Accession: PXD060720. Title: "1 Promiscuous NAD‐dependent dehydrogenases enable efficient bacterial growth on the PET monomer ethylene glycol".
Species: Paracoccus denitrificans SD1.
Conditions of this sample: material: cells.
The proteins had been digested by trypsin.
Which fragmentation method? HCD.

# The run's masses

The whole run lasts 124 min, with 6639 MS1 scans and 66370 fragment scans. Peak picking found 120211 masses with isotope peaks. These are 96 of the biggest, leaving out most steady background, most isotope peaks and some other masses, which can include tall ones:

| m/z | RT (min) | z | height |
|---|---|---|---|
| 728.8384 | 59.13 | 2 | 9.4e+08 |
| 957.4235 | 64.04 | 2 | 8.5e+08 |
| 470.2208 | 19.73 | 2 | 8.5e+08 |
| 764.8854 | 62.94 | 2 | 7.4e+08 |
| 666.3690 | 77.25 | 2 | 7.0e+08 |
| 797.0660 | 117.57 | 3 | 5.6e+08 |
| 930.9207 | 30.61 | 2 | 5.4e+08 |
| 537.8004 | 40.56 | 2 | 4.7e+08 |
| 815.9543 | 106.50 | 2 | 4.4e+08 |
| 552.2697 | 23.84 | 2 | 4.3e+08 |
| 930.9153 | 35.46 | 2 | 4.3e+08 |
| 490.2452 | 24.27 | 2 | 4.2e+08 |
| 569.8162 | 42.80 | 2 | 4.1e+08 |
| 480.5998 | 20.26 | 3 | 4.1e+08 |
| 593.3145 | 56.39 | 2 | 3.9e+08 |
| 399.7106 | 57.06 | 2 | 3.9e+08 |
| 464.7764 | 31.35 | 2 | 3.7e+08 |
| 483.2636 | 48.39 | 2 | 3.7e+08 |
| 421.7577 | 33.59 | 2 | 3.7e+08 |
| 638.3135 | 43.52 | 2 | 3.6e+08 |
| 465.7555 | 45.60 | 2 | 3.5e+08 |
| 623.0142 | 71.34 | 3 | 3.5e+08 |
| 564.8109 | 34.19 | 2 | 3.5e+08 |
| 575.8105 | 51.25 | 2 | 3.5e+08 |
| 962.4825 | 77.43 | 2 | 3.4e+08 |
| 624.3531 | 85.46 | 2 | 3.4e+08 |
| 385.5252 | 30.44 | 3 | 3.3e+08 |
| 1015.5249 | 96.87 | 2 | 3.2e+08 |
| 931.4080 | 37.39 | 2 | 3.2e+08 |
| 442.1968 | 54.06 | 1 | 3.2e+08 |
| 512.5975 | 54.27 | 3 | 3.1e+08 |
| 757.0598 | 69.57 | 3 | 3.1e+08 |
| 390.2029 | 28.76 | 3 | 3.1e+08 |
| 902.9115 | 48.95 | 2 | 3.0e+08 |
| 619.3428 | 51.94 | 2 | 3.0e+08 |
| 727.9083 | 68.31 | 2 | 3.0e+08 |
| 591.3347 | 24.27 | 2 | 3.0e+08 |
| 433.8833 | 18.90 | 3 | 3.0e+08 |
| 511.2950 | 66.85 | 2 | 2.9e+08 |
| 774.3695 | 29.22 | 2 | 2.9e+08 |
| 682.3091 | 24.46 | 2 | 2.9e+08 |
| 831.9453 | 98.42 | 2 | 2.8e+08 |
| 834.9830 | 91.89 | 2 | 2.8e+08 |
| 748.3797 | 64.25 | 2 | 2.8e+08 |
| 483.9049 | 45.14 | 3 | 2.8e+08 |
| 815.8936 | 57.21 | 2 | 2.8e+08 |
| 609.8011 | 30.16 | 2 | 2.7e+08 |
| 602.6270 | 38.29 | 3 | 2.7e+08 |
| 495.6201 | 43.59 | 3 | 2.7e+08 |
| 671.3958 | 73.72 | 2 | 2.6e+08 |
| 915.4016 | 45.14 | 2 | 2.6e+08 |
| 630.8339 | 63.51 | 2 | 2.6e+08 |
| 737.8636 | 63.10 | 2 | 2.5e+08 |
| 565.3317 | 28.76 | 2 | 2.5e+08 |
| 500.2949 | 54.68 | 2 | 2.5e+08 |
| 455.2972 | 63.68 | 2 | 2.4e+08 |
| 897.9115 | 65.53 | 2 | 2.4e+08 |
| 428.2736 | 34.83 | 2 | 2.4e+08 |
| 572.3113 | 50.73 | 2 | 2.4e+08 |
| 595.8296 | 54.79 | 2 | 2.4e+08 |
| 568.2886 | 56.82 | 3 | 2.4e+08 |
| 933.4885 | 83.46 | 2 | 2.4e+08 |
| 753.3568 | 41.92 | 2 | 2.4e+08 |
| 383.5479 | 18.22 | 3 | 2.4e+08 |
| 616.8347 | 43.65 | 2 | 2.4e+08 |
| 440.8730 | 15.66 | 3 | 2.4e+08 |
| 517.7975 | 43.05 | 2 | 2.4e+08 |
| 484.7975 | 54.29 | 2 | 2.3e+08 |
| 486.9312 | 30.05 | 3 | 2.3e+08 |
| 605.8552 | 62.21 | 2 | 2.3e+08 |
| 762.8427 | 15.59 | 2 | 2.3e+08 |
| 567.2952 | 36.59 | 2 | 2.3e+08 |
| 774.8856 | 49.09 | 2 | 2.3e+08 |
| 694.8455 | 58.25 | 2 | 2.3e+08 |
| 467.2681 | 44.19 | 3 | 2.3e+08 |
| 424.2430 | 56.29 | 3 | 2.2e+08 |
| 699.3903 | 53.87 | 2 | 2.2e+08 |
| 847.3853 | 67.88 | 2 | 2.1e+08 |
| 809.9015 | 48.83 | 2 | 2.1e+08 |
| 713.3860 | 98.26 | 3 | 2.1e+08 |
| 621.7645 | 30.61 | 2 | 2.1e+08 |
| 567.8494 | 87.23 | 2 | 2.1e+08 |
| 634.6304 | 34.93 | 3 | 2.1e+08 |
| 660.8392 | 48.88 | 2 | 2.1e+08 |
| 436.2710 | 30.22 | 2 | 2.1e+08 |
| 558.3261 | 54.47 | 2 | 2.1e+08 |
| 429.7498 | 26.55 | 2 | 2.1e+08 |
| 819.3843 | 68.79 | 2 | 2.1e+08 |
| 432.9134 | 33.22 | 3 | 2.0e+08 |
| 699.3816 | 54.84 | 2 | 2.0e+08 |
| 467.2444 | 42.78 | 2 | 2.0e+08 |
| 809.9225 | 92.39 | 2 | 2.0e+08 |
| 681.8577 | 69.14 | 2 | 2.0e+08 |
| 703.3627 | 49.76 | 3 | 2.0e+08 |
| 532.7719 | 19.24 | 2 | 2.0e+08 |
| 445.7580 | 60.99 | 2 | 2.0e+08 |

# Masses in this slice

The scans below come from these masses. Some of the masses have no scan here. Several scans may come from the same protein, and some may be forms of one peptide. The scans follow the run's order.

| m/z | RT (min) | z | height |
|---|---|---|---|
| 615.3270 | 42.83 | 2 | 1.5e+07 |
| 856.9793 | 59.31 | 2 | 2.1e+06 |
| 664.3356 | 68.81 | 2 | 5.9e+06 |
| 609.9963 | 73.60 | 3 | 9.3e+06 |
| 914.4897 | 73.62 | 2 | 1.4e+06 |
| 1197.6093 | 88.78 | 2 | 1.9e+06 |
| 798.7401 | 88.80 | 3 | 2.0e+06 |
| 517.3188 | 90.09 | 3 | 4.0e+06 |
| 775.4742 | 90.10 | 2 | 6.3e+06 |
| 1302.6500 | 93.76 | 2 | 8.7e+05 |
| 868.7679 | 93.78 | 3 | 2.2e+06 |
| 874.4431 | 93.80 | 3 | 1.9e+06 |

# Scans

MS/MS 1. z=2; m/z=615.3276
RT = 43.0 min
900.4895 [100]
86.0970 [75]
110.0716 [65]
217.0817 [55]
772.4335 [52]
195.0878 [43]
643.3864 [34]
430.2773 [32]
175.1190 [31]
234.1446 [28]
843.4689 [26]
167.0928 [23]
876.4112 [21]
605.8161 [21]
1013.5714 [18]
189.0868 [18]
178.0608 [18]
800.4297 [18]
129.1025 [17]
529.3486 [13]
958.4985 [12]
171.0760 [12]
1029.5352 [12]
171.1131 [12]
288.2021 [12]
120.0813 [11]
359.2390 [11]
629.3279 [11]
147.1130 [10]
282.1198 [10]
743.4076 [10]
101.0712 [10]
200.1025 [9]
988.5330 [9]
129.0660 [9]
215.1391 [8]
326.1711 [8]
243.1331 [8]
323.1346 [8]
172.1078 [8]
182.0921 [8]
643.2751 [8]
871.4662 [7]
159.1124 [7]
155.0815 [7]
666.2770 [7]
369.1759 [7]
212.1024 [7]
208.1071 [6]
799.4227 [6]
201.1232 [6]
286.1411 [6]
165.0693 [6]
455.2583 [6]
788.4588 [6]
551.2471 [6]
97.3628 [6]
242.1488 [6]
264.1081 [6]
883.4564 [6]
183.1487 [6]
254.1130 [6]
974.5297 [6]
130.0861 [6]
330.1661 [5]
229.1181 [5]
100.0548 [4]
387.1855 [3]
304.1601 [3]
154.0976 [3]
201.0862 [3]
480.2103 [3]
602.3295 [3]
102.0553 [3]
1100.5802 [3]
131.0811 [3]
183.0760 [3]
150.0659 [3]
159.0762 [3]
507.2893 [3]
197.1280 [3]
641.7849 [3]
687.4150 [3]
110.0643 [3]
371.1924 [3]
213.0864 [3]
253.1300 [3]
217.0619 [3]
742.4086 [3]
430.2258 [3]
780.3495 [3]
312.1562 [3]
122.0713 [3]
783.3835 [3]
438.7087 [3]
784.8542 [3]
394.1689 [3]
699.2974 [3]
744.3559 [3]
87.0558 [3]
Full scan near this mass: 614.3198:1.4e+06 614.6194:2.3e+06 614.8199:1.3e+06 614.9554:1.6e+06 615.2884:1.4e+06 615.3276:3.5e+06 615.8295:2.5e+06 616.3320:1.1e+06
Marked peaks: imm(L/I) = 86.0970; imm(N) = 87.0558; internal GA-CO = 101.0712; imm(E) = 102.0553; internal GA = 129.0660; internal LG = 171.1131; y1 = 175.1190; internal AE-H2O = 183.0760; a2 = 189.0868; internal AE = 201.0862; internal DL-CO = 201.1232; b2 = 217.0817; internal DL = 229.1181; internal LGA = 242.1488; internal DLG = 286.1411; y2 = 288.2021; b3-H2O = 312.1562; b3 = 330.1661; y3 = 359.2390; b4-H2O = 369.1759; internal LGAE = 371.1924; b4 = 387.1855; y4 = 430.2773; y10^2 = 507.2893; y5 = 529.3486; y6 = 643.3864; y7 = 772.4335; y8 = 843.4689; y9-NH3 = 883.4564; y9 = 900.4895; y10 = 1013.5714
Possible sequences:
1. TDLGAENVAALR	99%
Protein: Formate--tetrahydrofolate ligase (fhs1, A1B1M8)

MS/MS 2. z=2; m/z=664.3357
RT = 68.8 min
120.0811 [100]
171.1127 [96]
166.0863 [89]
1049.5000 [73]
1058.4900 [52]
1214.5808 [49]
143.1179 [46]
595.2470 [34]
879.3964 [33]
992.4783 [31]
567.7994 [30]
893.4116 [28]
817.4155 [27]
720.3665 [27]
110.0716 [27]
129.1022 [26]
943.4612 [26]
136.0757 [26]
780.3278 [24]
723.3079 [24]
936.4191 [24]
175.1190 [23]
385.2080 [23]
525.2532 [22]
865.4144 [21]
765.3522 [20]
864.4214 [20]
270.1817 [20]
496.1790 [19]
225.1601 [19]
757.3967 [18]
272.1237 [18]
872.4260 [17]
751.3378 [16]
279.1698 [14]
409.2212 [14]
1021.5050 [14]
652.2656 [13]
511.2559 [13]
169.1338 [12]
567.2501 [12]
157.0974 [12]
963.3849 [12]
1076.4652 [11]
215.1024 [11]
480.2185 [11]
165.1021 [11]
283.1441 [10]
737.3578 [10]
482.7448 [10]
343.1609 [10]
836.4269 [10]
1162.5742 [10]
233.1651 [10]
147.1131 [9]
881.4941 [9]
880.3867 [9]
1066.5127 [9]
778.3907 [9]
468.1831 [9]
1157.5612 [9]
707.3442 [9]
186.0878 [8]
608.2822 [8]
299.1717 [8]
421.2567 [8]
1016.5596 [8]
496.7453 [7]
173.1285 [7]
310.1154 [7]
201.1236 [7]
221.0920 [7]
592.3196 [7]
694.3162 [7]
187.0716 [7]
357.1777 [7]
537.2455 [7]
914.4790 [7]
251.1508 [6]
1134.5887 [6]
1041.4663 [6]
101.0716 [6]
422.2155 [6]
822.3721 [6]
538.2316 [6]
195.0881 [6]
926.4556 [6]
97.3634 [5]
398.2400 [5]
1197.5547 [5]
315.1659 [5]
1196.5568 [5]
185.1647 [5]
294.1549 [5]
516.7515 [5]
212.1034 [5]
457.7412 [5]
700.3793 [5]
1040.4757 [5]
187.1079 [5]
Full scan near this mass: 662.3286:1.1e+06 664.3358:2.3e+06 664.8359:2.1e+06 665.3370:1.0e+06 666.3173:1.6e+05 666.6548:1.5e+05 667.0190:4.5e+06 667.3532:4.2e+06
Marked peaks: imm(Q) = 101.0716; imm(H) = 110.0716; imm(F) = 120.0811; internal GV-CO = 129.1022; a2 = 143.1179; internal GV = 157.0974; y1 = 166.0863; b2 = 171.1127; internal QG = 186.0878; internal DA = 187.0716; internal VD-CO = 187.1079; internal GH = 195.0881; internal VD = 215.1024; b3 = 270.1817; internal GVD = 272.1237; y2 = 279.1698; internal GHV = 294.1549; internal QGL = 299.1717; internal DGH = 310.1154; internal GVDA = 343.1609; b4 = 385.2080; internal VQGL = 398.2400; internal GHVQ = 422.2155; b10^2 = 496.7453; b11^2 = 525.2532; y6 = 700.3793; a8 = 737.3578; y7 = 757.3967; b8 = 765.3522; a9 = 836.4269; b9 = 864.4214; y8 = 872.4260; y9 = 943.4612; b10 = 992.4783; a11 = 1021.5050; y10-H2O = 1040.4757; y10-NH3 = 1041.4663; b11 = 1049.5000; y10 = 1058.4900; a12 = 1134.5887; y11 = 1157.5612; b12 = 1162.5742; y12-NH3 = 1197.5547; y12 = 1214.5808
Possible sequences:
1. IGVDADGHVQGLF	99%
Protein: Formate--tetrahydrofolate ligase (fhs1, A1B1M8)

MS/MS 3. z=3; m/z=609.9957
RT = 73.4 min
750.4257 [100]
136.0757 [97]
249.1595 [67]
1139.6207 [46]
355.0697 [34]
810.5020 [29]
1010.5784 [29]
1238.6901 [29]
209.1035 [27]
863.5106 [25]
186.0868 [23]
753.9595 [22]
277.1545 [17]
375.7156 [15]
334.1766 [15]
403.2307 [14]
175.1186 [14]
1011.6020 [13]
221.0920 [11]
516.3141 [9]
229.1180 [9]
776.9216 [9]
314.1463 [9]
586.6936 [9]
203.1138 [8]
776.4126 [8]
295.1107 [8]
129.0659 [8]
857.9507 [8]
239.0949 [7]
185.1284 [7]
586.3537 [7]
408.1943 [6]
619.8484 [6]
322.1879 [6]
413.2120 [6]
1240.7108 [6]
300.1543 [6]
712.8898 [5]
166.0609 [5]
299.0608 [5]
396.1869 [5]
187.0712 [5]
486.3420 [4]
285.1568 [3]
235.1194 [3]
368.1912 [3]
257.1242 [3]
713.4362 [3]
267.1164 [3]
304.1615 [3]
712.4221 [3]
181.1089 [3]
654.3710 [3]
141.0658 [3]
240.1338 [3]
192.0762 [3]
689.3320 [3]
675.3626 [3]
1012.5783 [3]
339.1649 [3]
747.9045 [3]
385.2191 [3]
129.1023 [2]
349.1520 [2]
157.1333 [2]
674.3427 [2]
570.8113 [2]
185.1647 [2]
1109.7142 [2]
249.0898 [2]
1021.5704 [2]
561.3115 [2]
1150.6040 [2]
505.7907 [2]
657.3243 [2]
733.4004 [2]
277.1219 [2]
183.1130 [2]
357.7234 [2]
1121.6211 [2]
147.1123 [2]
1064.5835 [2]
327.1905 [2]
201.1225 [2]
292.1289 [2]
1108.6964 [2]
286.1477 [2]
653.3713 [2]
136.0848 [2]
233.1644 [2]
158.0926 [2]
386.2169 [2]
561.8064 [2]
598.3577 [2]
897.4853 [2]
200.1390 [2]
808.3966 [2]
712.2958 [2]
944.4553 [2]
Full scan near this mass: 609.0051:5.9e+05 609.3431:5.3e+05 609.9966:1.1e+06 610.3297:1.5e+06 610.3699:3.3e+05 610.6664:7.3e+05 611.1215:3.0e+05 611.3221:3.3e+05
Marked peaks: internal GA = 129.0659; imm(Y) = 136.0757; y1-NH3 = 158.0926; y1 = 175.1186; internal GQ = 186.0868; internal VE-CO = 201.1225; internal YG = 221.0920; internal VE = 229.1180; internal PH = 235.1194; a2 = 249.1595; internal AGQ = 257.1242; b2 = 277.1545; internal GQV = 285.1568; y2-H2O = 286.1477; internal YGA = 292.1289; y2 = 304.1615; internal GAGQ = 314.1463; y5^2 = 327.1905; b3 = 334.1766; internal YGAG = 349.1520; y6^2 = 375.7156; y3-H2O = 385.2191; y3 = 403.2307; y8^2 = 505.7907; y4 = 516.3141; y9-H2O^2 = 561.3115; y9-NH3^2 = 561.8064; y10^2 = 619.8484; y5 = 653.3713; y11-NH3^2 = 675.3626; y6-NH3 = 733.4004; y13^2 = 747.9045; y6 = 750.4257; y14^2 = 776.4126; y15^2 = 857.9507; y7 = 863.5106; y8 = 1010.5784; y9 = 1139.6207; y10 = 1238.6901
Possible sequences:
1. IYGAGQVEFLPHIVER	99%
Protein: Formate--tetrahydrofolate ligase (fhs1, A1B1M8)

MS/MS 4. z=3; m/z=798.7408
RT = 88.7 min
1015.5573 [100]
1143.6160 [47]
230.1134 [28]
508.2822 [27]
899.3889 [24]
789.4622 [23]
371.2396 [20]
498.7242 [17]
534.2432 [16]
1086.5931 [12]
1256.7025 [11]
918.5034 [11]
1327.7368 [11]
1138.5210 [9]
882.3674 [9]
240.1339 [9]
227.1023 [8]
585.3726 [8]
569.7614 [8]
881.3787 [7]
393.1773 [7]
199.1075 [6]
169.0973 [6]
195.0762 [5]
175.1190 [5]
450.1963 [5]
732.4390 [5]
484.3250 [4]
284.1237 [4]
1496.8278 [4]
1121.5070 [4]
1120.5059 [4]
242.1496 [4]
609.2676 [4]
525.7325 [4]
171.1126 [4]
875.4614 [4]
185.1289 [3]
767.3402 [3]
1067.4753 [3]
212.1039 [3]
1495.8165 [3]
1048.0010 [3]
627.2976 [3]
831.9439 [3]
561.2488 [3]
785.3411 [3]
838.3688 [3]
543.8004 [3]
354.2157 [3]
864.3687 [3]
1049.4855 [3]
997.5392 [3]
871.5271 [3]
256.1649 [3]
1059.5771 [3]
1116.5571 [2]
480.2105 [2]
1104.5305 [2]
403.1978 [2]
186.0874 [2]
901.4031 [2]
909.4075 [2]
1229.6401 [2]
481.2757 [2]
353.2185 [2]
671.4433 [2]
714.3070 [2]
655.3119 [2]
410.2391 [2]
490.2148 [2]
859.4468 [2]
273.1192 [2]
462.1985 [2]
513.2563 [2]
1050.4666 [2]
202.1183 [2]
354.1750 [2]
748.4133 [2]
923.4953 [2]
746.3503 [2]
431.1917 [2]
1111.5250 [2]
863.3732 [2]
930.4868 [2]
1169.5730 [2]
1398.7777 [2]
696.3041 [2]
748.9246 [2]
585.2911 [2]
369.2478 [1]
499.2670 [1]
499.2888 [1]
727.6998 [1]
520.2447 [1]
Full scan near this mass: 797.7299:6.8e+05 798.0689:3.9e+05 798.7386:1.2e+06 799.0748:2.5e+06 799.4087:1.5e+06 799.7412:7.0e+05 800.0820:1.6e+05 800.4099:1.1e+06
Marked peaks: internal PA = 169.0973; internal LG = 171.1126; y1 = 175.1190; internal AL = 185.1289; internal AN = 186.0874; internal PE-CO = 199.1075; a2 = 202.1183; b2-H2O = 212.1039; internal PE = 227.1023; b2 = 230.1134; internal PAA = 240.1339; internal ALG = 242.1496; internal AAL = 256.1649; internal SAN = 273.1192; internal PEG = 284.1237; internal PAAL = 353.2185; internal ANPA = 354.1750; y3-NH3 = 354.2157; y3 = 371.2396; b3 = 393.1773; internal PAALG = 410.2391; internal PEGF = 431.1917; b4-H2O = 462.1985; b4 = 480.2105; internal PAALGA = 481.2757; y4 = 484.3250; y9^2 = 508.2822; y10^2 = 543.8004; y5 = 585.3726; b5-H2O = 609.2676; b6-H2O = 696.3041; b6 = 714.3070; y6 = 732.4390; y15^2 = 748.4133; b7-H2O = 767.3402; b7 = 785.3411; y7 = 789.4622; y17-H2O^2 = 831.9439; y18-H2O^2 = 875.4614; b8-H2O = 881.3787; b8-NH3 = 882.3674; b8 = 899.3889; y8 = 918.5034; y9-H2O = 997.5392; y9 = 1015.5573; b10 = 1067.4753; y10 = 1086.5931; b11-H2O = 1120.5059; b11-H2O iso1 = 1121.5070; b11 = 1138.5210; y11 = 1143.6160; y12 = 1256.7025; y13 = 1327.7368; y14 = 1398.7777; y15 = 1495.8165; y15 iso1 = 1496.8278
Possible sequences:
1. TQYSFSANPAALGAPEGFTIPVR	99%
Protein: Formate--tetrahydrofolate ligase (fhs1, A1B1M8)

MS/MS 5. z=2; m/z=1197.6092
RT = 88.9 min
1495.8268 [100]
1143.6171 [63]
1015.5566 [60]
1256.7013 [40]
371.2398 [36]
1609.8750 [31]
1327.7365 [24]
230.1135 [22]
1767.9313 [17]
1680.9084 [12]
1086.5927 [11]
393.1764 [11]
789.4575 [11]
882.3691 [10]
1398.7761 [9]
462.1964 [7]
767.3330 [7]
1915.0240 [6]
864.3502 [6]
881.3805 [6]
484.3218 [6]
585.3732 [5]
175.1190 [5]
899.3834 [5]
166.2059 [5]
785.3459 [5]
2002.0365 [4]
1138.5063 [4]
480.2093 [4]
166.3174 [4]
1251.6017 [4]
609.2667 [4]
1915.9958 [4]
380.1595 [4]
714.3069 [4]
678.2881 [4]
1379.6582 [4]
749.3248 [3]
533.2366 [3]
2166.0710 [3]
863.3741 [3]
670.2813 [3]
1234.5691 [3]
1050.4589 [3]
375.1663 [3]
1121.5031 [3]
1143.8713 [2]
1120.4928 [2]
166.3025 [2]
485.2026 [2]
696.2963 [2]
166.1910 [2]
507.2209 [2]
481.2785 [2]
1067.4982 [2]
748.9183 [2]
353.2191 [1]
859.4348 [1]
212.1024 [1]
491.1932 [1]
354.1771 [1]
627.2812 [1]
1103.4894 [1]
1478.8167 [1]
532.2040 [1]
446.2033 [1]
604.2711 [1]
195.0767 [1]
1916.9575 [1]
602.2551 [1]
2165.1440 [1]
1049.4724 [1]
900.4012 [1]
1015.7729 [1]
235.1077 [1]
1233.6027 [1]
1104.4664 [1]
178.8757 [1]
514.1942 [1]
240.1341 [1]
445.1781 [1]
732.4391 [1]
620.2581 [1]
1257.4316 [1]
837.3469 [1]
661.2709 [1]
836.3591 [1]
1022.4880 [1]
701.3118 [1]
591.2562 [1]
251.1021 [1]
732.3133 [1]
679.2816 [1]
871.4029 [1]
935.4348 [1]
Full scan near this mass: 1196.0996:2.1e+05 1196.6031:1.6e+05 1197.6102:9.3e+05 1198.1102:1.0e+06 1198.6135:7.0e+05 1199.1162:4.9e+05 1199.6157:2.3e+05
The same neutral mass as scan 4, at another charge and at about the same time. Recurring here: scan 4's y7, y9, y10, y11, y12, y13, y14 and y15.
Marked peaks: y1 = 175.1190; b2-H2O = 212.1024; b2 = 230.1135; internal SF = 235.1077; internal PAA = 240.1341; internal YS = 251.1021; internal PAAL = 353.2191; internal ANPA = 354.1771; y3 = 371.2398; b3-H2O = 375.1663; b3 = 393.1764; b4-H2O = 462.1964; b4 = 480.2093; internal PAALGA = 481.2785; y4 = 484.3218; internal YSFS = 485.2026; y5 = 585.3732; b5-H2O = 609.2667; b5 = 627.2812; b6-H2O = 696.2963; b6 = 714.3069; y6 = 732.4391; b7-H2O = 767.3330; b7 = 785.3459; y7 = 789.4575; b8-H2O = 881.3805; b8-NH3 = 882.3691; b8 = 899.3834; y9 = 1015.5566; b10-H2O = 1049.4724; b10-NH3 = 1050.4589; y10 = 1086.5927; b11 = 1138.5063; y11 = 1143.6171; b12-NH3 = 1234.5691; b12 = 1251.6017; y12 = 1256.7013; y13 = 1327.7365; b14 = 1379.6582; y14 = 1398.7761; y15 = 1495.8268; y16 = 1609.8750; y17 = 1680.9084; y18 = 1767.9313; y19 = 1915.0240; y20 = 2002.0365
Possible sequences:
1. TQYSFSANPAALGAPEGFTIPVR	99%
Protein: Formate--tetrahydrofolate ligase (fhs1, A1B1M8)

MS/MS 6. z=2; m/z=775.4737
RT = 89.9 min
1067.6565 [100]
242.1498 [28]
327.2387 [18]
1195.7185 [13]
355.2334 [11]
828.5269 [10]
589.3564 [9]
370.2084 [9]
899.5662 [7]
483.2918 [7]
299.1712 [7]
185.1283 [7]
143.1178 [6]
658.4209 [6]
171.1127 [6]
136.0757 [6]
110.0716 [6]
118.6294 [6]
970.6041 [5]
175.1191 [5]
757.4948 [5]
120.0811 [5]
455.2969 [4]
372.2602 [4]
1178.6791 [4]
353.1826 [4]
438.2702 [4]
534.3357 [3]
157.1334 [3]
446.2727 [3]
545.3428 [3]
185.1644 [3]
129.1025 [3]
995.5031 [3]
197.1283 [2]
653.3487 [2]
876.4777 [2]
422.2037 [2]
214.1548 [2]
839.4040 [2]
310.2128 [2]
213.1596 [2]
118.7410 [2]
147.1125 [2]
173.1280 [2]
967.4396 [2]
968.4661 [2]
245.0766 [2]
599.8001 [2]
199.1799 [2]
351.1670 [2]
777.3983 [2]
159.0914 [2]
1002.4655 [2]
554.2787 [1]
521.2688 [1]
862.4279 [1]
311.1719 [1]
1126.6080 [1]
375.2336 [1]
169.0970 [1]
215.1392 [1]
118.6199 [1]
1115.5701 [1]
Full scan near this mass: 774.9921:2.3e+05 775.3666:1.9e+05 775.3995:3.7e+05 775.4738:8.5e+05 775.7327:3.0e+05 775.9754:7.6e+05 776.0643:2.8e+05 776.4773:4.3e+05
Marked peaks: internal GL-CO = 143.1178; a2 = 157.1334; internal PA = 169.0970; internal GL = 171.1127; y1 = 175.1191; b2 = 185.1283; internal VL-CO = 185.1644; internal VL = 213.1596; a3 = 214.1548; b3 = 242.1498; internal GLQ = 299.1712; internal PAAA = 311.1719; a4 = 327.2387; b4 = 355.2334; internal AGLQ = 370.2084; y3 = 375.2336; y4 = 446.2727; a5 = 455.2969; b5 = 483.2918; y11^2 = 534.3357; y5 = 545.3428; y12-H2O^2 = 589.3564; y6 = 658.4209; y7 = 757.4948; y8 = 828.5269; y9 = 899.5662; y10 = 970.6041; y11 = 1067.6565; y12-NH3 = 1178.6791; y12 = 1195.7185
Possible sequences:
1. LAGLQPAAAVLVATVR	99%
Protein: Formate--tetrahydrofolate ligase (fhs1, A1B1M8)

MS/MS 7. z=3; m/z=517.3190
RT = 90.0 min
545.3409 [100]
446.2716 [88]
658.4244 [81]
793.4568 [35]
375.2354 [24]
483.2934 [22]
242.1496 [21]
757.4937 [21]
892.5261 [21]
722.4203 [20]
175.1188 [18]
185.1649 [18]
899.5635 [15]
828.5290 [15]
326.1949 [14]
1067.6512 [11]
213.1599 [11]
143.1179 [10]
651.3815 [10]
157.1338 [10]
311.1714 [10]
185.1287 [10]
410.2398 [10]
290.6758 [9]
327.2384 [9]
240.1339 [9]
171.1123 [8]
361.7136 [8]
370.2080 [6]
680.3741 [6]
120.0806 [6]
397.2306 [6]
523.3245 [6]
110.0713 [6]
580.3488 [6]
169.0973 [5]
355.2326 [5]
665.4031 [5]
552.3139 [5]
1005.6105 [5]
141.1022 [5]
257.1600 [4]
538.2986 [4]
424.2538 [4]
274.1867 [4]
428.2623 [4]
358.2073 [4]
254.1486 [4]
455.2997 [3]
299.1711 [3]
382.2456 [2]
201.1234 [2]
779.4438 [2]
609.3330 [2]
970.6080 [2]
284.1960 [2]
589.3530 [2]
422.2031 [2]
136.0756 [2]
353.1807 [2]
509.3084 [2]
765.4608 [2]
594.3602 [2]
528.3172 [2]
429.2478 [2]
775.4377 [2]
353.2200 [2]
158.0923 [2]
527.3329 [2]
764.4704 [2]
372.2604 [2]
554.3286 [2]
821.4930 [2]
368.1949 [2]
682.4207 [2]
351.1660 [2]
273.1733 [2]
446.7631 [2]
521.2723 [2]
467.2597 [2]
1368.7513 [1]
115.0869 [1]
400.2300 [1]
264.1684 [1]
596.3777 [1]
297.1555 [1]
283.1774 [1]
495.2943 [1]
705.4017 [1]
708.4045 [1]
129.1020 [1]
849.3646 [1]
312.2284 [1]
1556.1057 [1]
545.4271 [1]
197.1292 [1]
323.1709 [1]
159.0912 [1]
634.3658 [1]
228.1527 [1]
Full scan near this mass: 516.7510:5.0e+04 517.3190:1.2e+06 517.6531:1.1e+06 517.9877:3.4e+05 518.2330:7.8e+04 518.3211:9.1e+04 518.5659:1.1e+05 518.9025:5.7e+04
The same neutral mass as scan 6, in a different charge state and at about the same time. Shared peaks include scan 6's y4, y5, y6, y7, y8, y9, y10 and y11.
Marked peaks: internal PA-CO = 141.1022; internal GL-CO = 143.1179; a2 = 157.1338; y1-NH3 = 158.0923; internal PA = 169.0973; internal GL = 171.1123; y1 = 175.1188; b2 = 185.1287; internal VL-CO = 185.1649; internal TV = 201.1234; internal VL = 213.1599; internal PAA = 240.1339; b3 = 242.1496; y2-NH3 = 257.1600; y5-H2O^2 = 264.1684; y5^2 = 273.1733; y2 = 274.1867; internal AVL = 284.1960; internal QPA = 297.1555; internal GLQ = 299.1711; internal PAAA = 311.1714; internal VLV = 312.2284; a4 = 327.2384; b4 = 355.2326; y3-NH3 = 358.2073; internal QPAA = 368.1949; internal AGLQ = 370.2080; y3 = 375.2354; internal LQPA = 410.2398; y4-H2O = 428.2623; y4-NH3 = 429.2478; y4 = 446.2716; a5 = 455.2997; b5 = 483.2934; internal PAAAVL = 523.3245; y5-H2O = 527.3329; y5-NH3 = 528.3172; y5 = 545.3409; b6 = 580.3488; y12-H2O^2 = 589.3530; b7 = 651.3815; y6 = 658.4244; b8 = 722.4203; y7 = 757.4937; a9 = 765.4608; b9 = 793.4568; y8 = 828.5290; b10 = 892.5261; y9 = 899.5635; y10 = 970.6080; b11 = 1005.6105; y11 = 1067.6512
Possible sequences:
1. LAGLQPAAAVLVATVR	99%
Protein: Formate--tetrahydrofolate ligase (fhs1, A1B1M8)

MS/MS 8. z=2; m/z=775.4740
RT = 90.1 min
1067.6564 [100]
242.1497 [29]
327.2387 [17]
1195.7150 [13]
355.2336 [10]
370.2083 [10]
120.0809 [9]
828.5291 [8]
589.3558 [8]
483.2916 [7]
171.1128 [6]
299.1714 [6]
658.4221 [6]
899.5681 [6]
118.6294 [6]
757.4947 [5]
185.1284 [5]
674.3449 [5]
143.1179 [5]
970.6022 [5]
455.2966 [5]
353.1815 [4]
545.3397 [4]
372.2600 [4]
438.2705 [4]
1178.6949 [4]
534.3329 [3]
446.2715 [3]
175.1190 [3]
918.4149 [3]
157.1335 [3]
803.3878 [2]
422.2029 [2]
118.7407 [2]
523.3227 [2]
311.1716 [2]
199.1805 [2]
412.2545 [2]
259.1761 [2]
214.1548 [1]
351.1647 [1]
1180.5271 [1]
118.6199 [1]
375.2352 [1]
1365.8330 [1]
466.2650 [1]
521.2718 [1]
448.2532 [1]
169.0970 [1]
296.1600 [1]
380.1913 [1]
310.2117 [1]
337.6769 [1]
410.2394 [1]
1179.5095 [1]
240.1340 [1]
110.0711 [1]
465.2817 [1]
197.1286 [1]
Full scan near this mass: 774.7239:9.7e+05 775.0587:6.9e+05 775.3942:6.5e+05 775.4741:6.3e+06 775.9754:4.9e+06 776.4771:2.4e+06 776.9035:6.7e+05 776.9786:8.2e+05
The same precursor as scan 6 and at about the same time. Shared peaks include that scan's y6, y7, y8, y9, y10, y11, y11^2 and y12.
Marked peaks: internal GL-CO = 143.1179; a2 = 157.1335; internal PA = 169.0970; internal GL = 171.1128; y1 = 175.1190; b2 = 185.1284; a3 = 214.1548; internal PAA = 240.1340; b3 = 242.1497; internal GLQ = 299.1714; internal PAAA = 311.1716; a4 = 327.2387; b4 = 355.2336; internal AGLQ = 370.2083; y3 = 375.2352; internal LQPA = 410.2394; y4 = 446.2715; a5 = 455.2966; b5-H2O = 465.2817; b5-NH3 = 466.2650; b5 = 483.2916; internal PAAAVL = 523.3227; y11^2 = 534.3329; y5 = 545.3397; y12-H2O^2 = 589.3558; y6 = 658.4221; y7 = 757.4947; y8 = 828.5291; y9 = 899.5681; y10 = 970.6022; y11 = 1067.6564; y12-NH3 = 1178.6949; y12 = 1195.7150
Possible sequences:
1. LAGLQPAAAVLVATVR	99%
Protein: Formate--tetrahydrofolate ligase (fhs1, A1B1M8)
Likely co-fragmented peptide: IIQDQLSVFVNFDEPETATR [z=3] - y4 = 448.2532; y6 = 674.3449; y7 = 803.3878; y8 = 918.4149

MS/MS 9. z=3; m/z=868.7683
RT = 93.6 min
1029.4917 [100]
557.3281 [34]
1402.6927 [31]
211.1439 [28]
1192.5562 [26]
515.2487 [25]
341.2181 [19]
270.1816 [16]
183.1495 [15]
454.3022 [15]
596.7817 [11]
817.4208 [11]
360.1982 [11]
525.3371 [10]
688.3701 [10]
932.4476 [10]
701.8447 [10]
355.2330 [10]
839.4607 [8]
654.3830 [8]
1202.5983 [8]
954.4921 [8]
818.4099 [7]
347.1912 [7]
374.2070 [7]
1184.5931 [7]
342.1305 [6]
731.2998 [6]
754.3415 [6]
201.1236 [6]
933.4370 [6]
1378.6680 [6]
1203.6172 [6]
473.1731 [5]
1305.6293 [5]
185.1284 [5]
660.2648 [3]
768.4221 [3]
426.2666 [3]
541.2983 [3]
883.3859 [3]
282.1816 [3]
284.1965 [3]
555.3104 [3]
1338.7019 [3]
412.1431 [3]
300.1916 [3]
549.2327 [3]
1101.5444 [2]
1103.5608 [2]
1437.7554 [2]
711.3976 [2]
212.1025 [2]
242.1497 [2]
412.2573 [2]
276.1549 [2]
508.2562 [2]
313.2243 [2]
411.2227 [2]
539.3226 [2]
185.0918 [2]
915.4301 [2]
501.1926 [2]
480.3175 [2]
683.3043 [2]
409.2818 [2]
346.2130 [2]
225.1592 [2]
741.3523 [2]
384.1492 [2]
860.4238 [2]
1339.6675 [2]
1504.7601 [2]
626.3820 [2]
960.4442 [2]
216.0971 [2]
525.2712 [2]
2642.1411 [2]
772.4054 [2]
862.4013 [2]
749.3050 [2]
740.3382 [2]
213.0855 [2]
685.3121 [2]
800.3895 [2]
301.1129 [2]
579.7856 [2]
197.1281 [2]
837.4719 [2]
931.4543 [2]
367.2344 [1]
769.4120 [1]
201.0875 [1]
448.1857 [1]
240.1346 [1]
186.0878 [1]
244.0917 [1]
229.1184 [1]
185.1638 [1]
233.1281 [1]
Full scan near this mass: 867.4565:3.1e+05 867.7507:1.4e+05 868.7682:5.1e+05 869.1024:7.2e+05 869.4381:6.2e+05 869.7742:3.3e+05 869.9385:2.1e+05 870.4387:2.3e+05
Marked peaks: internal PL-CO = 183.1495; internal PD-CO = 185.0918; internal AL = 185.1284; internal GGA = 186.0878; internal AE = 201.0875; internal PL = 211.1439; internal PD = 213.0855; internal EGG = 244.0917; b3 = 270.1816; y2 = 276.1549; internal PLA = 282.1816; internal VAL = 284.1965; internal GGAD = 301.1129; a4 = 313.2243; b4 = 341.2181; internal PDE = 342.1305; y3 = 347.1912; internal VALA = 355.2330; internal PLY = 374.2070; internal PLAE = 411.2227; b5 = 454.3022; internal PDEM = 473.1731; y9^2 = 515.2487; b6 = 525.3371; y5-H2O = 539.3226; y5 = 557.3281; y10^2 = 596.7817; a7 = 626.3820; b7 = 654.3830; internal PDEMPL = 683.3043; y6 = 688.3701; y12^2 = 701.8447; b8 = 711.3976; b9 = 768.4221; y7-NH3 = 800.3895; y7 = 817.4208; b10 = 839.4607; y8 = 932.4476; b11 = 954.4921; y9 = 1029.4917; b12 = 1101.5444; b13-H2O = 1184.5931; y10 = 1192.5562; b13 = 1202.5983; y11 = 1305.6293; y12 = 1402.6927
Possible sequences:
1. AVVALAEGGADFTPLYPDEMPLAEK	99%
Protein: Formate--tetrahydrofolate ligase (fhs1, A1B1M8)

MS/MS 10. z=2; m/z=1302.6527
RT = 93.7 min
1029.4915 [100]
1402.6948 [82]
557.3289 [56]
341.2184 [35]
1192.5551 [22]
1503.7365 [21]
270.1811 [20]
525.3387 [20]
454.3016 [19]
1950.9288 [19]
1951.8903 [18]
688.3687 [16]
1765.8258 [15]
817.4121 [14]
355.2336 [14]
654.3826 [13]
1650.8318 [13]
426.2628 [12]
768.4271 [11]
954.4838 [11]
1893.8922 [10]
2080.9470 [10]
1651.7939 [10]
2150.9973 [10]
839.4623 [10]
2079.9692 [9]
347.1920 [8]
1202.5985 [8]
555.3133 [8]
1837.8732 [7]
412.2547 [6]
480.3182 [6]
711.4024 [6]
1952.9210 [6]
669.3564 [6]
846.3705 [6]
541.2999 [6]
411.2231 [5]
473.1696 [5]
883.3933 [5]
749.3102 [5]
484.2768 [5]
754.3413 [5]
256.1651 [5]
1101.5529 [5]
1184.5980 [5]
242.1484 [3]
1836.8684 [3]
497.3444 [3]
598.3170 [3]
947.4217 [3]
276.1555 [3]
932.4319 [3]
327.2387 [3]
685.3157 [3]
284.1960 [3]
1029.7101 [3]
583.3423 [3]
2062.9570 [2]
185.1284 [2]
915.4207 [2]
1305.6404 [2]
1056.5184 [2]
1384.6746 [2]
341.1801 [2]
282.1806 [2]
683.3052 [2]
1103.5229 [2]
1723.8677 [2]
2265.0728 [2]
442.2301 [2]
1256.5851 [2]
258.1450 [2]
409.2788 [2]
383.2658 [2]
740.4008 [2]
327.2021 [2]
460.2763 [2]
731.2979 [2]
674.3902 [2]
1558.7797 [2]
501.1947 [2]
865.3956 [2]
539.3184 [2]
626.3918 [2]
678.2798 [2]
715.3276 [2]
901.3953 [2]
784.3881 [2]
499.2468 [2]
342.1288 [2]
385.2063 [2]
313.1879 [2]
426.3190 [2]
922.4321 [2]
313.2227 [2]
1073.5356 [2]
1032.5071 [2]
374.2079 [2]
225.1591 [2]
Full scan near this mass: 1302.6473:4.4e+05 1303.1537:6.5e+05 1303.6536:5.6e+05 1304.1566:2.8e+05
Same neutral mass as scan 9, at another charge and at about the same time. Shared peaks include scan 9's y5, y6, y7, y8, y9, y10, y11 and y12.
Marked peaks: internal AL = 185.1284; internal ALA = 256.1651; y2-H2O = 258.1450; b3 = 270.1811; y2 = 276.1555; internal PLA = 282.1806; internal VAL = 284.1960; a4 = 313.2227; b4 = 341.2184; internal PDE = 342.1288; y3 = 347.1920; internal VALA = 355.2336; internal PLY = 374.2079; internal VVAL = 383.2658; internal ALAE = 385.2063; internal PLAE = 411.2231; b5 = 454.3016; y4 = 460.2763; internal PDEM = 473.1696; a6 = 497.3444; b6 = 525.3387; y5-H2O = 539.3184; y5 = 557.3289; b7 = 654.3826; internal PDEMPL = 683.3052; y6 = 688.3687; b8 = 711.4024; internal PLYPDE = 715.3276; b9 = 768.4271; y7 = 817.4121; b10 = 839.4623; y8-NH3 = 915.4207; y8 = 932.4319; b11 = 954.4838; y9 = 1029.4915; b12 = 1101.5529; b13-H2O = 1184.5980; y10 = 1192.5551; b13 = 1202.5985; y11 = 1305.6404; y12-H2O = 1384.6746; y12 = 1402.6948; y13 = 1503.7365; y15 = 1765.8258; y16 = 1836.8684; y17 = 1893.8922; y18 = 1950.9288; y19 = 2079.9692; y20 = 2150.9973
Possible sequences:
1. AVVALAEGGADFTPLYPDEMPLAEK	99%
Protein: Formate--tetrahydrofolate ligase (fhs1, A1B1M8)

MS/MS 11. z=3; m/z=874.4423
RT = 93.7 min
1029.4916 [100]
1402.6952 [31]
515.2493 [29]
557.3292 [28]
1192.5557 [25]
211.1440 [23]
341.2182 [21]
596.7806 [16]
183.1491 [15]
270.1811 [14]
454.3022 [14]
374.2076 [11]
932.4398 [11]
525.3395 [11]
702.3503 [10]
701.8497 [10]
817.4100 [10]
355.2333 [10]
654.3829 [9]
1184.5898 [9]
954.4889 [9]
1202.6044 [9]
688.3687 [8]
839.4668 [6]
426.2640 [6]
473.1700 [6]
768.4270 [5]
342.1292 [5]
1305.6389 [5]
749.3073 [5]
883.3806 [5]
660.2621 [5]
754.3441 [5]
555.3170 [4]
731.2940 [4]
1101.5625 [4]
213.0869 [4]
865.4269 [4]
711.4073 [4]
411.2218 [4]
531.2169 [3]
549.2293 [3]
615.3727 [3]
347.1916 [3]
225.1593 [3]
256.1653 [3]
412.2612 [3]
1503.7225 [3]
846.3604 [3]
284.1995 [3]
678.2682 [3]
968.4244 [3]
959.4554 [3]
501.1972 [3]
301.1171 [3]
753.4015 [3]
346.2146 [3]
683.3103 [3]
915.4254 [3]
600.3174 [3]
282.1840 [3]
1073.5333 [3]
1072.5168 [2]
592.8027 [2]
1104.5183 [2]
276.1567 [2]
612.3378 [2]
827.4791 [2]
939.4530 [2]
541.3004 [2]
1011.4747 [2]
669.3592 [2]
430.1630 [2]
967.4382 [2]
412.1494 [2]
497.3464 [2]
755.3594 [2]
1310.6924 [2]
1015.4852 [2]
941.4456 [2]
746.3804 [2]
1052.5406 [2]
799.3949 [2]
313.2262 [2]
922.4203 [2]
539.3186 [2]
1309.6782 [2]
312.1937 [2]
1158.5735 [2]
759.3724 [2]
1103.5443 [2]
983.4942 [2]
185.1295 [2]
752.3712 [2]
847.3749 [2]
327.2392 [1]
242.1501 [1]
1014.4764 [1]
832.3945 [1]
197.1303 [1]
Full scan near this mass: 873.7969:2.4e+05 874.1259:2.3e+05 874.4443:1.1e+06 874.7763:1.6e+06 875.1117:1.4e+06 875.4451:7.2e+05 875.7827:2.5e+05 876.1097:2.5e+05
Marked peaks: internal PL-CO = 183.1491; internal AL = 185.1295; internal PL = 211.1440; internal PD = 213.0869; internal ALA = 256.1653; b3 = 270.1811; y2 = 276.1567; a4 = 313.2262; b4 = 341.2182; internal PDE = 342.1292; y3 = 347.1916; internal VALA = 355.2333; internal LYP = 374.2076; internal PLAE = 411.2218; b5 = 454.3022; internal PDEM = 473.1700; a6 = 497.3464; y9^2 = 515.2493; b6 = 525.3395; y5-H2O = 539.3186; y5 = 557.3292; y10^2 = 596.7806; b7 = 654.3829; internal PDEMPL = 683.3103; y6 = 688.3687; b8 = 711.4073; b9 = 768.4270; y7-H2O = 799.3949; y7 = 817.4100; b10 = 839.4668; y8 = 932.4398; b11 = 954.4889; y9-H2O = 1011.4747; y9 = 1029.4916; b12 = 1101.5625; b13-H2O = 1184.5898; y10 = 1192.5557; b13 = 1202.6044; y11 = 1305.6389
Possible sequences:
1. AVVALAEGGADFTP(+15.99)LYPDEMPLAEK at M+1	90%
Protein: Formate--tetrahydrofolate ligase (fhs1, A1B1M8)

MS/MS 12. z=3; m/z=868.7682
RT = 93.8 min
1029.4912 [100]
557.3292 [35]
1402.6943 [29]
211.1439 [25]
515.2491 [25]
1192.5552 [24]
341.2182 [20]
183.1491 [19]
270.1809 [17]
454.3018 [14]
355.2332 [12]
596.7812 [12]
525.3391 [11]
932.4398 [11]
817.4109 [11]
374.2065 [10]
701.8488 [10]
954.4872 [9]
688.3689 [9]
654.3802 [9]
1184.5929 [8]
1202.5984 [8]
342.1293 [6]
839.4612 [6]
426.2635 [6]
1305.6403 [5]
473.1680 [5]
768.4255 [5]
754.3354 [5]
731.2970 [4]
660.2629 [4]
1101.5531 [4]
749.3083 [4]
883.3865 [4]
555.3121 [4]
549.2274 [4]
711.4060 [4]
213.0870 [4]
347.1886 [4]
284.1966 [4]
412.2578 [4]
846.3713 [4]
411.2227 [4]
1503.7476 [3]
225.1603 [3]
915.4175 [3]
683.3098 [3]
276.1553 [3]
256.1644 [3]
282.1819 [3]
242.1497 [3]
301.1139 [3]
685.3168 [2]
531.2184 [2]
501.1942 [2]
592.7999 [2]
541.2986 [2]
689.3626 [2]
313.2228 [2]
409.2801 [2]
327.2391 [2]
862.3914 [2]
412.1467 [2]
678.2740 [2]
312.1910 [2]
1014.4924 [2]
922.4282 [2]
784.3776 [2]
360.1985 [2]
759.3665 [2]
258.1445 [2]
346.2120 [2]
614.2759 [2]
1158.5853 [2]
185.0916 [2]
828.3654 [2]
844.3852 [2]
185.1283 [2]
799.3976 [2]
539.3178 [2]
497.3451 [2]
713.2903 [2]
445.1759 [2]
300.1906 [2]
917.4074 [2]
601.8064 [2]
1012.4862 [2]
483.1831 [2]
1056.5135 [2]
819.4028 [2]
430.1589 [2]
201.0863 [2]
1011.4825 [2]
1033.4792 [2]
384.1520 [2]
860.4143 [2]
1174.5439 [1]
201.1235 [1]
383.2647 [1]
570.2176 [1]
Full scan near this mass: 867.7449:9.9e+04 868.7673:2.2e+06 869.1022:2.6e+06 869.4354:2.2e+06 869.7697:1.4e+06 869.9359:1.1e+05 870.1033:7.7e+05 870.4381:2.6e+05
The same precursor as scan 9 and at about the same time. The peaks in common include scan 9's y8, y9, y9^2, y10, y10^2, y11, y12 and y12^2.
Marked peaks: internal PL-CO = 183.1491; internal PD-CO = 185.0916; internal AL = 185.1283; internal AE = 201.0863; internal PL = 211.1439; internal PD = 213.0870; internal ALA = 256.1644; y2-H2O = 258.1445; b3 = 270.1809; y2 = 276.1553; internal PLA = 282.1819; internal VAL = 284.1966; internal GGAD = 301.1139; internal TPL = 312.1910; a4 = 313.2228; b4 = 341.2182; internal PDE = 342.1293; y3 = 347.1886; internal VALA = 355.2332; internal PLY = 374.2065; internal VVAL = 383.2647; internal PLAE = 411.2227; b5 = 454.3018; internal PDEM = 473.1680; a6 = 497.3451; y9^2 = 515.2491; b6 = 525.3391; y5-H2O = 539.3178; y5 = 557.3292; y10^2 = 596.7812; b7 = 654.3802; internal PDEMPL = 683.3098; y6 = 688.3689; y12^2 = 701.8488; b8 = 711.4060; b9 = 768.4255; y7-H2O = 799.3976; y7 = 817.4109; b10 = 839.4612; y8-NH3 = 915.4175; y8 = 932.4398; b11 = 954.4872; y9-H2O = 1011.4825; y9-H2O iso1 = 1012.4862; y9 = 1029.4912; b12 = 1101.5531; y10-H2O = 1174.5439; b13-H2O = 1184.5929; y10 = 1192.5552; b13 = 1202.5984; y11 = 1305.6403; y12 = 1402.6943; y13 = 1503.7476
Possible sequences:
1. AVVALAEGGADFTPLYPDEMPLAEK	99%
Protein: Formate--tetrahydrofolate ligase (fhs1, A1B1M8)

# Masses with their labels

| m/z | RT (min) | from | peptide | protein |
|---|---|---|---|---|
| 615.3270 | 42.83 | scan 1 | TDLGAENVAALR | fhs1 |
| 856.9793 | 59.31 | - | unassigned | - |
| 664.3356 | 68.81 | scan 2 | IGVDADGHVQGLF | fhs1 |
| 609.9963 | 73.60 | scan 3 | IYGAGQVEFLPHIVER | fhs1 |
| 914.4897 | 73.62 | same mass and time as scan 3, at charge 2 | IYGAGQVEFLPHIVER | fhs1 |
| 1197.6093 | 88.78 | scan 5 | TQYSFSANPAALGAPEGFTIPVR | fhs1 |
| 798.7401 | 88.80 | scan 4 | TQYSFSANPAALGAPEGFTIPVR | fhs1 |
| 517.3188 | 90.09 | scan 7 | LAGLQPAAAVLVATVR | fhs1 |
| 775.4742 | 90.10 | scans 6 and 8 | LAGLQPAAAVLVATVR | fhs1 |
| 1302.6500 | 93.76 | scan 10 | AVVALAEGGADFTPLYPDEMPLAEK | fhs1 |
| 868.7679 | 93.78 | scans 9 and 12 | AVVALAEGGADFTPLYPDEMPLAEK | fhs1 |
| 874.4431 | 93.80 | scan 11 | AVVALAEGGADFTP(+15.99)LYPDEMPLAEK at M+1 | fhs1 |

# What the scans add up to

- Scans 1, 2, 3, 4, 5, 6, 7, 8, 9, 10, 11 and 12: 6 peptides of Formate--tetrahydrofolate ligase (fhs1, A1B1M8). These scans cover residues 317-332, 343-354, 422-446, 454-469, 488-510 and 543-555 of its 555 residues.